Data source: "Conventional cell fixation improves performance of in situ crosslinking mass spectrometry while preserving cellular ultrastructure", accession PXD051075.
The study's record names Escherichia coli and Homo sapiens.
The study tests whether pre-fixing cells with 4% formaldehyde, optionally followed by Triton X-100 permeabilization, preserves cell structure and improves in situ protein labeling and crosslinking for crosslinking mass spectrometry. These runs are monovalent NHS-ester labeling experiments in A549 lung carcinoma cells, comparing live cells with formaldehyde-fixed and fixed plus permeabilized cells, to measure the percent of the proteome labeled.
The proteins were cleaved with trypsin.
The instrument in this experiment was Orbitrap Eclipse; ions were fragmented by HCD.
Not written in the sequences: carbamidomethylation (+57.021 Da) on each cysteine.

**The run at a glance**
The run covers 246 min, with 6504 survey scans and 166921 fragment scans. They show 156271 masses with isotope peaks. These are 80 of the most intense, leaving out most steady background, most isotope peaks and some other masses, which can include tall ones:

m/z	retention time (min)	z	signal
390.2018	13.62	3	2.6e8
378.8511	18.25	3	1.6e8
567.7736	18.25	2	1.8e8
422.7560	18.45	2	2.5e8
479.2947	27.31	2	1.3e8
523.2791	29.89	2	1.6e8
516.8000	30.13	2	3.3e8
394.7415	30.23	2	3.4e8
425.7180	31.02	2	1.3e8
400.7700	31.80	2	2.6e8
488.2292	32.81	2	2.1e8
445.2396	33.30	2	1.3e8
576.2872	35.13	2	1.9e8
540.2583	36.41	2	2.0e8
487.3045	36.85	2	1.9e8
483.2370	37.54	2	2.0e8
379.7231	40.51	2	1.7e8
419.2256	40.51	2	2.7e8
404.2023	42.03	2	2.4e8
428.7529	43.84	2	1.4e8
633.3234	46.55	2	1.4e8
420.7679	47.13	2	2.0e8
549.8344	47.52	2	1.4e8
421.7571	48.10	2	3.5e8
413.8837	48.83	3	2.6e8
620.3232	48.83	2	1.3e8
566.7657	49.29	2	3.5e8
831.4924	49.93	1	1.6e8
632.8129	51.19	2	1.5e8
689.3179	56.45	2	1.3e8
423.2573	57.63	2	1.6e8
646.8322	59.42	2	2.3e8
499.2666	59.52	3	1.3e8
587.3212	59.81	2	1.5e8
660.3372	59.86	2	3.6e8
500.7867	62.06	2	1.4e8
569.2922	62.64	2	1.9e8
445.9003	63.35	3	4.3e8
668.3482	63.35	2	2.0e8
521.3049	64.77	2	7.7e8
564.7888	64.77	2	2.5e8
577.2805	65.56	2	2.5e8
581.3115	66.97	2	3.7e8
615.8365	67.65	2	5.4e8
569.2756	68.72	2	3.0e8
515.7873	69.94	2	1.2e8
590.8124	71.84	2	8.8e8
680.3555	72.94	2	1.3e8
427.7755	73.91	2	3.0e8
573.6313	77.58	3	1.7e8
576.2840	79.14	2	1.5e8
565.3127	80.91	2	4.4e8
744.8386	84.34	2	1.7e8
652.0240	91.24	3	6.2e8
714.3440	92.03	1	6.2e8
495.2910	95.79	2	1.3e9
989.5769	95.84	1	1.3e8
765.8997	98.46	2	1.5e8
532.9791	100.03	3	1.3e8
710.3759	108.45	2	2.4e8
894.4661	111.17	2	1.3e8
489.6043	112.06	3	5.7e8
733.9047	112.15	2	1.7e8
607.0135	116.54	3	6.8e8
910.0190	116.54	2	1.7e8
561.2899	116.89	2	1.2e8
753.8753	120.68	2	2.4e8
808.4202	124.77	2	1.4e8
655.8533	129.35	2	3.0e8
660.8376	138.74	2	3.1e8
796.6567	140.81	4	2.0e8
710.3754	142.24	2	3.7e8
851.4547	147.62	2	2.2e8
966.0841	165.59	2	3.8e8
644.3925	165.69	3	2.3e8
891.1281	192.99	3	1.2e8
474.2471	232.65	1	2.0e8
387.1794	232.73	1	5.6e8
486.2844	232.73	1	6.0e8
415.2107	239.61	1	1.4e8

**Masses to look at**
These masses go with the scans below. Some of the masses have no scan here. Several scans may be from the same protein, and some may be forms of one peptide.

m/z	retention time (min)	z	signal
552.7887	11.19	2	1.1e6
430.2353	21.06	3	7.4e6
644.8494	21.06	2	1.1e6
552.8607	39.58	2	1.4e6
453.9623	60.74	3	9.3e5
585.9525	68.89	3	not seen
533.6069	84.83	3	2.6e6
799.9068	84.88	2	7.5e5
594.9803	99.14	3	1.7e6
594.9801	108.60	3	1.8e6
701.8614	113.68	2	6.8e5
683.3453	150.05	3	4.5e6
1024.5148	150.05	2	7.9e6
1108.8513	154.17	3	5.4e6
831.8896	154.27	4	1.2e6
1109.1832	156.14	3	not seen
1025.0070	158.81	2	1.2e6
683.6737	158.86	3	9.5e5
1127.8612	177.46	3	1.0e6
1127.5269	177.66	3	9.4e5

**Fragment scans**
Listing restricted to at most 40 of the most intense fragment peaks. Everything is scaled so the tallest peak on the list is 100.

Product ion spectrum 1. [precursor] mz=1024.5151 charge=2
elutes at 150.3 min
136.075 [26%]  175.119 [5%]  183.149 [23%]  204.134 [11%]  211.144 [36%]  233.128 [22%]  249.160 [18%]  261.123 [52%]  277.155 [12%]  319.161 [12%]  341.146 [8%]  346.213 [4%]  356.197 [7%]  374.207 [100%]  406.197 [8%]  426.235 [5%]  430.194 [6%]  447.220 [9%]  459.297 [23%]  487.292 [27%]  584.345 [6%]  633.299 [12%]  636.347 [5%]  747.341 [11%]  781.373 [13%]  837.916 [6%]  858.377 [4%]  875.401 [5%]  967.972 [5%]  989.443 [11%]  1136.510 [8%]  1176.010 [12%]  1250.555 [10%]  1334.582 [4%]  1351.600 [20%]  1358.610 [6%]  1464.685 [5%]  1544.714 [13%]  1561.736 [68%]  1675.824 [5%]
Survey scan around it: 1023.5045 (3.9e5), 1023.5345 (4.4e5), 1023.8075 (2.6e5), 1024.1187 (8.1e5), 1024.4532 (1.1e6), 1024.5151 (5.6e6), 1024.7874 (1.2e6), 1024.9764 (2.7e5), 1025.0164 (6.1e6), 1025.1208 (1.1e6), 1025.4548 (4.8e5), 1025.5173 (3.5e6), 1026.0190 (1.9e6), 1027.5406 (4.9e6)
Candidate: IPYLPITNFNQNWQDGK, firm
Protein: Filamin-B (FLNB, O75369)
Identified fragments: b(3)+ 374.207; y(13)+ 1561.736; int. PY 261.123; b(2)+ 211.144; b(4)+ 487.292; immonium Y 136.075; a(4)+ 459.297; a(2)+ 183.149; int. PY-CO 233.128; y(11)+ 1351.600; int. YL-CO 249.160; y(13)++ 781.373; y(13)-NH3+ 1544.714; int. YL 277.155; y(3)+ 319.161; y(5)+ 633.299; y(8)+ 989.443; y(6)+ 747.341; y(2)+ 204.134; y(10)+ 1250.555; y(4)+ 447.220; y(9)+ 1136.510; b(3)-H2O+ 356.197; b(5)+ 584.345; y(14)++ 837.916; y(4)-NH3+ 430.194; y(7)+ 875.401; y(16)++ 967.972; y(12)+ 1464.685; int. PITN 426.235; y(7)-NH3+ 858.377; a(3)+ 346.213; y(11)-NH3+ 1334.582

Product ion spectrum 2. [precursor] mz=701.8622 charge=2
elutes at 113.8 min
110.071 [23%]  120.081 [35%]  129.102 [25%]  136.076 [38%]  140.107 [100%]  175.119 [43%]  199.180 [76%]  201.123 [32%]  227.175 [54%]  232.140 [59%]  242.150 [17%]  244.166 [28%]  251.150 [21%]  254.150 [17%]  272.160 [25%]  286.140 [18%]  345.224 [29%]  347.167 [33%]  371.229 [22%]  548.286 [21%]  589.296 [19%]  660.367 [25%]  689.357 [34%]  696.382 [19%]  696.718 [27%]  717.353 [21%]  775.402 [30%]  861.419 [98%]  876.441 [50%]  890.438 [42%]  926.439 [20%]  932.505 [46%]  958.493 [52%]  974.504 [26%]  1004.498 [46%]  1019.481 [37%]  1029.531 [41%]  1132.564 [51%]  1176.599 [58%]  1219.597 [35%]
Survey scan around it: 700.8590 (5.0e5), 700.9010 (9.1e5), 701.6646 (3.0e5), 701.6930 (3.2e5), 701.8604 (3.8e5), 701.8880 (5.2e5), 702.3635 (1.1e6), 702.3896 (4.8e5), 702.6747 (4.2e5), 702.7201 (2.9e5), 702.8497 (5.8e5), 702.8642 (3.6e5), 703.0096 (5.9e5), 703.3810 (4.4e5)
Candidate: IGN[Deamidated]LQTDLSDGLR, good
Protein: Filamin-B (FLNB, O75369)
Identified fragments: y(8)+ 876.441; y(9)+ 1004.498; y(1)+ 175.119; y(7)+ 775.402; y(3)+ 345.224; y(6)+ 660.367; b(9)-NH3+ 926.439; b(3)+ 286.140

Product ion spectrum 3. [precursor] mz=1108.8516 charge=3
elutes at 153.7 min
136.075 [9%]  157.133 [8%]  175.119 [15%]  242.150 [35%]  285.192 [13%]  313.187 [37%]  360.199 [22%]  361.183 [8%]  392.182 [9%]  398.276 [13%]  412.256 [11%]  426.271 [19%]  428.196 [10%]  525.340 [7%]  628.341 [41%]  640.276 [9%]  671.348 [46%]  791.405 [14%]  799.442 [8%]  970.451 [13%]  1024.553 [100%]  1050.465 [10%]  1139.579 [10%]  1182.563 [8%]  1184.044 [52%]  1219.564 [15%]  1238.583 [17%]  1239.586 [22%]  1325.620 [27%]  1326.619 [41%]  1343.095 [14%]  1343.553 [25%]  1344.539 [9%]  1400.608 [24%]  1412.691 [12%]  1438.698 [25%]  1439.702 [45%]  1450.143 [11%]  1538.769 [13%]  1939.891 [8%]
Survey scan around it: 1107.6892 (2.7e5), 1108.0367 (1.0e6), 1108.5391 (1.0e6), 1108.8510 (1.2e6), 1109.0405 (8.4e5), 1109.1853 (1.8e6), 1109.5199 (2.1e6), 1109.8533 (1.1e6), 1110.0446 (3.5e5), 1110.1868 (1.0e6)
Candidate: ALGALVDSCAPGLCPDWESWDPQKPVDNAR, firm
Protein: Filamin-B (FLNB, O75369)
Identified fragments: y(9)+ 1024.553; y(20)++ 1184.044; y(6)+ 671.348; b(4)+ 313.187; b(3)+ 242.150; y(24)++ 1400.608; y(3)+ 360.199; b(5)+ 426.271; y(21)++ 1219.564; y(1)+ 175.119; y(23)++ 1343.095; a(4)+ 285.192; y(16)++ 970.451; a(5)+ 398.276; y(12)+ 1412.691; y(25)++ 1450.143; y(10)+ 1139.579; int. PGLC 428.196; y(17)++ 1050.465; int. PGLCPD 640.276; y(7)+ 799.442; a(2)+ 157.133; y(16)+ 1939.891; b(6)+ 525.340
Likely interfering peptide: DLYANTVLSGGTTMYPGIADR, charge 2, m/z 1108.04; its peaks: y(3)+ 361.183; b(3)+ 392.182; y(6)+ 628.341; y(7)+ 791.405; y(12)+ 1238.583; y(13)+ 1325.620; y(14)+ 1438.698

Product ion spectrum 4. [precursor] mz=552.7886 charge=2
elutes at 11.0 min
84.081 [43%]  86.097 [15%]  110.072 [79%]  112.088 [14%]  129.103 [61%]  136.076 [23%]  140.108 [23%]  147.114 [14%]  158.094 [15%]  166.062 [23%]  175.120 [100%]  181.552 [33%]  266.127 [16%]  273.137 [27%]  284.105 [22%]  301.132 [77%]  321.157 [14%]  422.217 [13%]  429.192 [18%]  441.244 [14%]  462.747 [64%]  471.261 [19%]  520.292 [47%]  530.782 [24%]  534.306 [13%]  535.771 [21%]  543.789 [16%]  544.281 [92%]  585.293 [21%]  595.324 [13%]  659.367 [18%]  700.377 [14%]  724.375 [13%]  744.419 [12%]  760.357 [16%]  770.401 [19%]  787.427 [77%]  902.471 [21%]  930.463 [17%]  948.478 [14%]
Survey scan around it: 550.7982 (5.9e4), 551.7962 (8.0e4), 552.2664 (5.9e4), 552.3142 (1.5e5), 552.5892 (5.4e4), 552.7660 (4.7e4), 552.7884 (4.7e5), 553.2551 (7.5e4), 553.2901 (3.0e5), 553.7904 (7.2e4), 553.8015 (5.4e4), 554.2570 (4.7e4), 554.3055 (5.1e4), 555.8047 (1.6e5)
Candidate: YHQRPTFR, good
Protein: Filamin-B (FLNB, O75369)
Identified fragments: y(1)+ 175.120; precursor-NH3++ 544.281; immonium H 110.072; b(2)+ 301.132; y(6)-NH3+ 787.427; y(7)-NH3++ 462.747; y(4)+ 520.292; a(2)+ 273.137; immonium Y 136.076; b(4)+ 585.293; a(7)+ 902.471; y(7)++ 471.261; y(5)-NH3+ 659.367; b(3)+ 429.192; b(7)+ 930.463; int. HQ 266.127; precursor-H2O++ 543.789; y(1)-NH3+ 158.094; immonium R-NH3 112.088

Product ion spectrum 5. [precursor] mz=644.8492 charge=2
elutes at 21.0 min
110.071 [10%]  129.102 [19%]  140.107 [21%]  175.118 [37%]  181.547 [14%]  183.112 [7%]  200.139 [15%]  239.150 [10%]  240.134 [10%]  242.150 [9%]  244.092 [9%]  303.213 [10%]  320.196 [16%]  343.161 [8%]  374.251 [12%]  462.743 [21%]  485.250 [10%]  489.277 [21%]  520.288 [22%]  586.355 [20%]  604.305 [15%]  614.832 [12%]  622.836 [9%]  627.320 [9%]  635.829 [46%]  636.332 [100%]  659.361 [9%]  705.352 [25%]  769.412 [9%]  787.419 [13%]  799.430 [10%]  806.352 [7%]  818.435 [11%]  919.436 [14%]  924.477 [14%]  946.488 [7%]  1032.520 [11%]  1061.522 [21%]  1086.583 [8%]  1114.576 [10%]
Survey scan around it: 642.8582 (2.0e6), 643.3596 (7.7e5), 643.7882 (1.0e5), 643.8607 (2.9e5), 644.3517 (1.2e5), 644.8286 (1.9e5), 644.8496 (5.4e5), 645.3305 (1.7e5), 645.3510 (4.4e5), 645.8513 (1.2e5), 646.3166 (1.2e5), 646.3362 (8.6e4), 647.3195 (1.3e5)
Candidate: K[Propionyl]YHQRPTFR, tentative
Protein: Filamin-B (FLNB, O75369), if the peptide is right
Identified fragments: precursor-NH3++ 636.332; y(1)+ 175.118; y(4)+ 520.288; y(7)-NH3++ 462.743; a(2)+ 320.196; y(7)-NH3+ 924.477; y(6)-NH3+ 787.419; b(3)+ 485.250; immonium H 110.071; b(8)+ 1114.576; y(5)-NH3+ 659.361; b(5)+ 769.412; a(8)+ 1086.583

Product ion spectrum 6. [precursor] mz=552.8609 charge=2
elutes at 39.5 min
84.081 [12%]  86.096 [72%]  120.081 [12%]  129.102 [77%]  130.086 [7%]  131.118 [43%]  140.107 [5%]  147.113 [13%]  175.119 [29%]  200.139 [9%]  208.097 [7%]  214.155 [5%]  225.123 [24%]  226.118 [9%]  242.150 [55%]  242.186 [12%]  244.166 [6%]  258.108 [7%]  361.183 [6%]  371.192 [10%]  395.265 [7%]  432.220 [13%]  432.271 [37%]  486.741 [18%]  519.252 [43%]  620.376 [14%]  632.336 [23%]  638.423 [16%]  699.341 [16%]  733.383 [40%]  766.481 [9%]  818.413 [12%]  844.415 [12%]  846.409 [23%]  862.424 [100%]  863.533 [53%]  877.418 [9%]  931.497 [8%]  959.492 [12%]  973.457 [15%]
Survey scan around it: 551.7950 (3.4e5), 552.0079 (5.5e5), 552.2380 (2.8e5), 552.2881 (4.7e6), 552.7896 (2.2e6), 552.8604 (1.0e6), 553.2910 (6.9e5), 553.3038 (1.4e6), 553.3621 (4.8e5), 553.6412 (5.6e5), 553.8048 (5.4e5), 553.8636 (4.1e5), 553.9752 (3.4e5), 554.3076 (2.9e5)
Candidate: LKPGAPLK[Propionyl]PK, fair
Protein: Filamin-B (FLNB, O75369), if the peptide is right
Identified fragments: y(1)-H2O+ 129.102; immonium L/I 86.096; y(8)+ 863.533; y(8)++ 432.271; y(5)+ 638.423; int. PGAPLK[Propionyl] 620.376; y(1)+ 147.113; immonium K-NH3 84.081; b(2)+ 242.186; y(7)+ 766.481; int. PGA 226.118; int. PLK[Propionyl] 395.265; y(1)-NH3+ 130.086; y(2)+ 244.166

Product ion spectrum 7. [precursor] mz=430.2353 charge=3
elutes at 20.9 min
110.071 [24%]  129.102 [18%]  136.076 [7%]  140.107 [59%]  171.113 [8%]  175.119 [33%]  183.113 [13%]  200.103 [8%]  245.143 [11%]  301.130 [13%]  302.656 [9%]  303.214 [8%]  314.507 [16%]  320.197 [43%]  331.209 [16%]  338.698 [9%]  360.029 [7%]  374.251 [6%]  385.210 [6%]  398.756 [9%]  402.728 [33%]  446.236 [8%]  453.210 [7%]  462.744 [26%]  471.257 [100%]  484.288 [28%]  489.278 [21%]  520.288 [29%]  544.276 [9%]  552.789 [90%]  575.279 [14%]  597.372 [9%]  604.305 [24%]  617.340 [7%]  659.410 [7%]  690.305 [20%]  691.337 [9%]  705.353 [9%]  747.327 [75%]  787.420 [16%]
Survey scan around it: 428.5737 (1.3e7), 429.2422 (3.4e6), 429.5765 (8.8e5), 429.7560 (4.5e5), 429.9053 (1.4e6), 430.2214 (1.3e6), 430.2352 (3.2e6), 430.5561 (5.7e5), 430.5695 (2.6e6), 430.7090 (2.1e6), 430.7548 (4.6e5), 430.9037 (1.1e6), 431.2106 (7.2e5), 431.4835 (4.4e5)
Against scan 4, this peptide measures about 184.12 Da heavier. The peaks in common include that scan's y(1)+, y(4)+ and y(7)++.
Candidate: K[Propionyl]YHQRPTFR, good
Protein: Filamin-B (FLNB, O75369)
Identified fragments: y(7)++ 471.257; y(8)++ 552.789; a(2)+ 320.197; y(1)+ 175.119; y(6)++ 402.728; y(4)+ 520.288; y(7)-NH3++ 462.744; immonium H 110.071; y(7)+++ 314.507; y(6)-NH3+ 787.420; int. YH 301.130; y(8)-NH3++ 544.276; y(5)++ 338.698; immonium Y 136.076; b(5)++ 385.210

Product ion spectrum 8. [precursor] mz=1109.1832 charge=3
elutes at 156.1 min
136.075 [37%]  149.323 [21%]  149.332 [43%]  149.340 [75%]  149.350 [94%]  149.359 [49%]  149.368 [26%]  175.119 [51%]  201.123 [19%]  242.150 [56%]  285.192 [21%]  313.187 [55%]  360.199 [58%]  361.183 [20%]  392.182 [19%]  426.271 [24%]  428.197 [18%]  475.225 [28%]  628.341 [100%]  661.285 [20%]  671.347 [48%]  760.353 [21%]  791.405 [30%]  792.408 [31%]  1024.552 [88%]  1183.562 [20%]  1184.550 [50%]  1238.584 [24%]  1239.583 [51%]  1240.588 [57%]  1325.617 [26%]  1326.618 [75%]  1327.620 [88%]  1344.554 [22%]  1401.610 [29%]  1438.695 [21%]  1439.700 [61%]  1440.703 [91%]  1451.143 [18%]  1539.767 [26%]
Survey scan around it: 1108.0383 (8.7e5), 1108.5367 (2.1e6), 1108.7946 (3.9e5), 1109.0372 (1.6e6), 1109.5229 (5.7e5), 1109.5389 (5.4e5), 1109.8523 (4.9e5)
Candidate: ALGALVDSCAPGLCPDWESWDPQKPVDNAR with an M+1 precursor, fair
Protein: Filamin-B (FLNB, O75369), if the peptide is right
Identified fragments: y(9)+ 1024.552; y(3)+ 360.199; b(3)+ 242.150; b(4)+ 313.187; y(1)+ 175.119; y(6)+ 671.347; y(4)+ 475.225; b(5)+ 426.271; a(4)+ 285.192; int. PGLC 428.197

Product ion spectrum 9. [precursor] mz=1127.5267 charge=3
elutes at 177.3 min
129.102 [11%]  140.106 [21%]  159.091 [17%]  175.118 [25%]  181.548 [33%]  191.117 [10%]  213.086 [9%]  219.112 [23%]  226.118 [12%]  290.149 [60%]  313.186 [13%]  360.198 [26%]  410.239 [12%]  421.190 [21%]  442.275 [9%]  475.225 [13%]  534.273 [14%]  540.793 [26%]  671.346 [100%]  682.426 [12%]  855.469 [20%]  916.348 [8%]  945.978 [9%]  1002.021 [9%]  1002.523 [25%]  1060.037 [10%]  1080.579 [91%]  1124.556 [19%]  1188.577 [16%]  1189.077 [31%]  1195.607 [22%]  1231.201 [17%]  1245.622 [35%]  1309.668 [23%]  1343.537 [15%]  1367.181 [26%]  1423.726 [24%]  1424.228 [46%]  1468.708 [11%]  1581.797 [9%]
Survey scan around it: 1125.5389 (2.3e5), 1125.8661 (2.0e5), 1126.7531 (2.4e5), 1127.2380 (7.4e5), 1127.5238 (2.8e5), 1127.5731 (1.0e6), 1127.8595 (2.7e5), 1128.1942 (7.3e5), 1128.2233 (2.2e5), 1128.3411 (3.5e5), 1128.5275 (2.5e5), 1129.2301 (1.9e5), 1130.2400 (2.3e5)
Candidate: ALGALVDSCAPGLCPDWESWDPQK[Propionyl]PVDNAR, tentative
Protein: Filamin-B (FLNB, O75369), if the peptide is right
Identified fragments: y(6)+ 671.346; y(9)+ 1080.579; y(9)++ 540.793; y(3)+ 360.198; y(1)+ 175.118; y(10)+ 1195.607; y(7)+ 855.469; immonium W 159.091; b(4)+ 313.186; y(4)+ 475.225; int. PQK[Propionyl] 410.239; int. APG 226.118; y(12)+ 1468.708

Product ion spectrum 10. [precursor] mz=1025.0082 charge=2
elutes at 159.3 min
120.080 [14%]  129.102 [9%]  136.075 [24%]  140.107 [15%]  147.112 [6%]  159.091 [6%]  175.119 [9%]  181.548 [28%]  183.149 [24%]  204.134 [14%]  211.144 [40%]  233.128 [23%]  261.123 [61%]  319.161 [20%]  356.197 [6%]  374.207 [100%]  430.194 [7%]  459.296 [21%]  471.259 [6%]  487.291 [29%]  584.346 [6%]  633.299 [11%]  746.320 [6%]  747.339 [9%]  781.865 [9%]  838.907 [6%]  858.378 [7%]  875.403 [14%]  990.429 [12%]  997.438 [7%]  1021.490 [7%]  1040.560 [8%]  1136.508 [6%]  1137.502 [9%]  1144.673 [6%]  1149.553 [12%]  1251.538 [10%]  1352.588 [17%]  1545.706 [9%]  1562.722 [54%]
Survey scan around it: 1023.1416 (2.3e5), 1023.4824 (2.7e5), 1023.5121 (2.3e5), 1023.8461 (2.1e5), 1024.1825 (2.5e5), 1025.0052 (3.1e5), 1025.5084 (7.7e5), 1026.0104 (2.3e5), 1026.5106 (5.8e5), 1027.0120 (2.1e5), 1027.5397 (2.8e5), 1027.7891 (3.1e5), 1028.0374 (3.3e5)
Relative to scan 1, this peptide measures about 0.99 Da heavier. Recurring here: scan 1's b(3)+, b(4)+, b(5)+, y(2)+, y(3)+, y(5)+, y(6)+ and y(7)+. Shifted by that mass: that scan's y(8)+ to 990.429, y(9)+ to 1137.502, y(10)+ to 1251.538, y(11)+ to 1352.588, y(13)+ to 1562.722.
Candidate: IPYLPITNFN[Deamidated]QNWQDGK, good
Protein: Filamin-B (FLNB, O75369)
Identified fragments: b(3)+ 374.207; int. PY 261.123; y(13)+ 1562.722; b(2)+ 211.144; b(4)+ 487.291; immonium Y 136.075; a(2)+ 183.149; int. PY-CO 233.128; a(4)+ 459.296; y(3)+ 319.161; y(11)+ 1352.588; y(7)+ 875.403; y(2)+ 204.134; immonium F 120.080; y(8)+ 990.429; y(5)+ 633.299; y(10)+ 1251.538; y(13)++ 781.865; y(6)+ 747.339; y(1)-H2O+ 129.102; y(13)-NH3+ 1545.706; y(9)+ 1137.502; y(7)-NH3+ 858.378; y(4)-NH3+ 430.194; immonium W 159.091; b(3)-H2O+ 356.197; int. PYLP 471.259; y(1)+ 147.112; b(5)+ 584.346

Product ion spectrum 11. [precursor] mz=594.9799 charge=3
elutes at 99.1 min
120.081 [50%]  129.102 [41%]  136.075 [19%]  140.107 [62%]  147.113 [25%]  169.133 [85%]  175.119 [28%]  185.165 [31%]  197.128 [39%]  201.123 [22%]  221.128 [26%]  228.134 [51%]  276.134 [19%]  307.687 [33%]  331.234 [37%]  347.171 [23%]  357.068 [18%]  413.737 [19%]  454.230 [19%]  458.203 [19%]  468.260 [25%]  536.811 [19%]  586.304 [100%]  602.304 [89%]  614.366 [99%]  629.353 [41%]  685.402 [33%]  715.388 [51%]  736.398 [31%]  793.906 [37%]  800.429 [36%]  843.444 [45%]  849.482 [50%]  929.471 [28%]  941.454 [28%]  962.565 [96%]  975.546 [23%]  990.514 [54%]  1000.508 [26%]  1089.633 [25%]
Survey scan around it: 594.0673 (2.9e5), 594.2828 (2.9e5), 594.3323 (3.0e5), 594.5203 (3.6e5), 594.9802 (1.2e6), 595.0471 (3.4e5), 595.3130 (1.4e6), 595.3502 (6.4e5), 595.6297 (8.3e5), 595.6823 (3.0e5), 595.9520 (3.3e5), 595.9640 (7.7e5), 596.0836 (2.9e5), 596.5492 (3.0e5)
Candidate: PVTEKDLAEDAPWK[Propionyl]K, good
Protein: Filamin-B (FLNB, O75369)
Identified fragments: y(4)+ 614.366; a(2)+ 169.133; y(14)++ 843.444; y(1)-H2O+ 129.102; b(2)+ 197.128; y(13)++ 793.906; y(2)+ 331.234; y(6)+ 800.429; y(5)+ 685.402; y(4)++ 307.687; y(7)+ 929.471; y(8)+ 1000.508; y(1)+ 147.113; int. PWK[Propionyl] 468.260

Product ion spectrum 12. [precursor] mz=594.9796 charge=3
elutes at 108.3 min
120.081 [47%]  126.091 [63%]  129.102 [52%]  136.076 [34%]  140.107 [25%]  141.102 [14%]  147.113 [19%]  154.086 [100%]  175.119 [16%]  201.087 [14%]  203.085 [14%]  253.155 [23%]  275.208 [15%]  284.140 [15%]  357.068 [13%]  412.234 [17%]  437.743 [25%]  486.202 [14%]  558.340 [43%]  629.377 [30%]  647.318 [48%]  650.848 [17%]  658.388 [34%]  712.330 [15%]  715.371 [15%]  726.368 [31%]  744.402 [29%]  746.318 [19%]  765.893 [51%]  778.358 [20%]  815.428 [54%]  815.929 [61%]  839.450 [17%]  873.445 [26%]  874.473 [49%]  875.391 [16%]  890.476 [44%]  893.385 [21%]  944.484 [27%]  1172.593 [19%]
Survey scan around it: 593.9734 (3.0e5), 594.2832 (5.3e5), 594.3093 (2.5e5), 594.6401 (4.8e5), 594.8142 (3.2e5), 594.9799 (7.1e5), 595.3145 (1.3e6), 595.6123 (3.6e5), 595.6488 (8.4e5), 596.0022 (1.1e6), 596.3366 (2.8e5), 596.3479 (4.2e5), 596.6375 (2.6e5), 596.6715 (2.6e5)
Candidate: no reliable match

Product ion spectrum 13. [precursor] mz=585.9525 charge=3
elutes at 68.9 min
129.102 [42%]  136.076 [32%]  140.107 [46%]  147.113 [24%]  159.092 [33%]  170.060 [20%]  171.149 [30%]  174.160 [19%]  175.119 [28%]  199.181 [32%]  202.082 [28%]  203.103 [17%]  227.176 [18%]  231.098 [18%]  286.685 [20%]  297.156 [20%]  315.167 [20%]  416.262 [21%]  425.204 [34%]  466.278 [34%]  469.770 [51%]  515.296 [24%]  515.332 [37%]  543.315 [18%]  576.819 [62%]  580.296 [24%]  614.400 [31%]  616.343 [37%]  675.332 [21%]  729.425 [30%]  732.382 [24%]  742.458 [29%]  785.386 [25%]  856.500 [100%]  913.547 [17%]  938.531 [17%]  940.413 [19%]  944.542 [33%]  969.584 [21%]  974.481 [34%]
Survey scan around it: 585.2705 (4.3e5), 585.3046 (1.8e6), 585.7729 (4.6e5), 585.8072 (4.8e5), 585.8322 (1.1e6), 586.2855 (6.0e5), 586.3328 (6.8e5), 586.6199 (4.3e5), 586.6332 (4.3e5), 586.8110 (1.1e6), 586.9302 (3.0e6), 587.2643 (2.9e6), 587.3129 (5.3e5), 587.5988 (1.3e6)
Candidate: WCNEHLK[Propionyl]CVNK[Propionyl]R, speculative
Protein: Filamin-B (FLNB, O75369), if the peptide is right
Identified fragments: immonium W 159.092; y(1)+ 175.119; y(11)++ 785.386; y(5)+ 732.382; y(7)++ 515.296

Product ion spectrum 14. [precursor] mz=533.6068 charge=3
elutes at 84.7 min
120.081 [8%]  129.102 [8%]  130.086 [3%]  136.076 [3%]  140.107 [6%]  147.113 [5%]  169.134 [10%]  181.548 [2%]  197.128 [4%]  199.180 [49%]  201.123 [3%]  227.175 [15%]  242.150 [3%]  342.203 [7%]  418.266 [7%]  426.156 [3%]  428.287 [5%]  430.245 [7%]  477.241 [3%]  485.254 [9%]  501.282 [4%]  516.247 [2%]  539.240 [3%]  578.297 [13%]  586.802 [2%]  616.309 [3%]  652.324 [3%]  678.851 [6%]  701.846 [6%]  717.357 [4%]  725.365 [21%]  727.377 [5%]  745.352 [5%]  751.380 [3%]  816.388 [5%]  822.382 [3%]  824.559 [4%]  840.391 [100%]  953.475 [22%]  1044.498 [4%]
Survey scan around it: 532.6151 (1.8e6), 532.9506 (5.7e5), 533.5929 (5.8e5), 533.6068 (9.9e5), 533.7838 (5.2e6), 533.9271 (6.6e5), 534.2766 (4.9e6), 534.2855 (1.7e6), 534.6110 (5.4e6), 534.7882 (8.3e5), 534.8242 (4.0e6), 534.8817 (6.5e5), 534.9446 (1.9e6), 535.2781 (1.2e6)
Against scan 11, the neutral mass is about 184.12 Da lighter. The peaks in common include scan 11's b(2)+ and y(1)+. Shifted by that mass: that scan's y(4)+ to 430.245 (y(3)+ here), y(5)+ to 501.282 (y(4)+ here), y(6)+ to 616.309 (y(5)+ here), y(7)+ to 745.352 (y(6)+ here), y(8)+ to 816.388 (y(7)+ here).
Candidate: PVTEKDLAEDAPWK, firm
Protein: Filamin-B (FLNB, O75369)
Identified fragments: a(2)+ 169.134; y(1)-H2O+ 129.102; y(3)+ 430.245; y(12)++ 701.846; y(7)+ 816.388; y(1)+ 147.113; y(6)+ 745.352; y(4)+ 501.282; b(2)+ 197.128; y(9)+ 1044.498; y(5)+ 616.309; y(13)++ 751.380; y(1)-NH3+ 130.086; b(6)-H2O+ 652.324; y(10)++ 586.802

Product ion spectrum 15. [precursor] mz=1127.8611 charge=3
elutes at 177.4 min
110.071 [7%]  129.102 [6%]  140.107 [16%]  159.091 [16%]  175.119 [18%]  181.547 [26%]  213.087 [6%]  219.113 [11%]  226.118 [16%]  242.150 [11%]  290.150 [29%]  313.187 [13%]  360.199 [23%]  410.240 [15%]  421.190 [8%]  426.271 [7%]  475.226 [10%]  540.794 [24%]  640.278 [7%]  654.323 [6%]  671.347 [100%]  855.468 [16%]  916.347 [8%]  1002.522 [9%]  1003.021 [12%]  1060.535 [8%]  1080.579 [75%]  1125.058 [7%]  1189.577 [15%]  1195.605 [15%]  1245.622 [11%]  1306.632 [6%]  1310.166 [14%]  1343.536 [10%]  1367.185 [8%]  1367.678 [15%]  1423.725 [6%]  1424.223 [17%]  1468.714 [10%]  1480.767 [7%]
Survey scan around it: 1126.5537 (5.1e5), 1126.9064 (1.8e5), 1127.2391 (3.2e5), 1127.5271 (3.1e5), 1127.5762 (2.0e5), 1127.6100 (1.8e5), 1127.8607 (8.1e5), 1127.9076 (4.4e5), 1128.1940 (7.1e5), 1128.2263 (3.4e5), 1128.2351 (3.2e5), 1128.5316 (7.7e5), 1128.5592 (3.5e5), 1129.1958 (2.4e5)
Candidate: ALGALVDSCAPGLCPDWESWDPQK[Propionyl]PVDNAR with an M+1 precursor, tentative
Protein: Filamin-B (FLNB, O75369), if the peptide is right
Identified fragments: y(6)+ 671.347; y(9)+ 1080.579; y(9)++ 540.794; y(3)+ 360.199; y(1)+ 175.119; immonium W 159.091; y(7)+ 855.468; int. PQ 226.118; int. PQK[Propionyl] 410.240; y(10)+ 1195.605; b(4)+ 313.187; b(3)+ 242.150; y(12)+ 1468.714; y(4)+ 475.226; b(5)+ 426.271; int. PGLCPD 640.278; y(6)-NH3+ 654.323; int. PD 213.087

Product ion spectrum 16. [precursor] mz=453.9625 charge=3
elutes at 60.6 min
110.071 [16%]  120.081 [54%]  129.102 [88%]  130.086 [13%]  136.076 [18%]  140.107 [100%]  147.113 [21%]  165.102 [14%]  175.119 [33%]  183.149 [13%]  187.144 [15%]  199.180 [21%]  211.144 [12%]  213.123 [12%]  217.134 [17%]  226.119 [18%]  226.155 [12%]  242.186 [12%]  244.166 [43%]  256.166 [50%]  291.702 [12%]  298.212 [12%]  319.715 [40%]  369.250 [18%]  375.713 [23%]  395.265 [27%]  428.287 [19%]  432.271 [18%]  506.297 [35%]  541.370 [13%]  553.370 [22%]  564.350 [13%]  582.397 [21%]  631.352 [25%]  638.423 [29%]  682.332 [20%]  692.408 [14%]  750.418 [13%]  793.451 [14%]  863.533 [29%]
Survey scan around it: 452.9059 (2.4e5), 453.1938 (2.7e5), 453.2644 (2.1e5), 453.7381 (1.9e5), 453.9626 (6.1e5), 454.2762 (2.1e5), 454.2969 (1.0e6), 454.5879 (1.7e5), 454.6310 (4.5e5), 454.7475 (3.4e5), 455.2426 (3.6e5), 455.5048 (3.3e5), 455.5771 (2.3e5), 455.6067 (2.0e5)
Candidate: AK[Propionyl]LKPGAPLK[Propionyl]PK, good
Protein: Filamin-B (FLNB, O75369)
Identified fragments: y(1)-H2O+ 129.102; b(2)+ 256.166; y(2)+ 244.166; y(5)++ 319.715; y(5)+ 638.423; y(8)+ 863.533; int. PLK[Propionyl] 395.265; y(1)+ 147.113; y(3)+ 428.287; b(3)+ 369.250; y(8)++ 432.271; int. PGA 226.119; y(1)-NH3+ 130.086; y(4)+ 541.370; y(2)-H2O+ 226.155

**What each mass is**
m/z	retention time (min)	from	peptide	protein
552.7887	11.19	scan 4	YHQRPTFR	FLNB
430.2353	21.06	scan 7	K[Propionyl]YHQRPTFR	FLNB
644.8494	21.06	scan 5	K[Propionyl]YHQRPTFR (only a guess)	FLNB, if the peptide is right
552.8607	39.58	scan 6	LKPGAPLK[Propionyl]PK (uncertain)	FLNB, if the peptide is right
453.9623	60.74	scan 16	AK[Propionyl]LKPGAPLK[Propionyl]PK	FLNB
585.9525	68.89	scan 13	WCNEHLK[Propionyl]CVNK[Propionyl]R (only a guess)	FLNB, if the peptide is right
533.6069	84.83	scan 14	PVTEKDLAEDAPWK	FLNB
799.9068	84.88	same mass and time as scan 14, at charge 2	PVTEKDLAEDAPWK	FLNB
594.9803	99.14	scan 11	PVTEKDLAEDAPWK[Propionyl]K	FLNB
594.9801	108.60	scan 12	unlabelled	-
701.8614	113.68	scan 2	IGN[Deamidated]LQTDLSDGLR	FLNB
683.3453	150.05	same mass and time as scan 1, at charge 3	IPYLPITNFNQNWQDGK	FLNB
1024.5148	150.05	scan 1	IPYLPITNFNQNWQDGK	FLNB
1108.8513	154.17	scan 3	ALGALVDSCAPGLCPDWESWDPQKPVDNAR	FLNB
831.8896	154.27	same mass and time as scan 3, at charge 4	ALGALVDSCAPGLCPDWESWDPQKPVDNAR	FLNB
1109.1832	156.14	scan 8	ALGALVDSCAPGLCPDWESWDPQKPVDNAR with an M+1 precursor (uncertain)	FLNB, if the peptide is right
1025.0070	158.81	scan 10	IPYLPITNFN[Deamidated]QNWQDGK	FLNB
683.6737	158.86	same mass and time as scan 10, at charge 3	IPYLPITNFN[Deamidated]QNWQDGK	FLNB
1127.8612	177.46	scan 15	ALGALVDSCAPGLCPDWESWDPQK[Propionyl]PVDNAR with an M+1 precursor (only a guess)	FLNB, if the peptide is right
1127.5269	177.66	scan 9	ALGALVDSCAPGLCPDWESWDPQK[Propionyl]PVDNAR (only a guess)	FLNB, if the peptide is right

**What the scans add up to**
- Scans 1, 2, 3, 4, 7, 10, 11, 14 and 16: 8 peptides of Filamin-B (FLNB, O75369). These scans cover residues 2-16, 37-49, 65-73, 153-199 and 240-251 of its 2602 residues. Scans 5, 6, 8, 9, 13 and 15 may belong here too.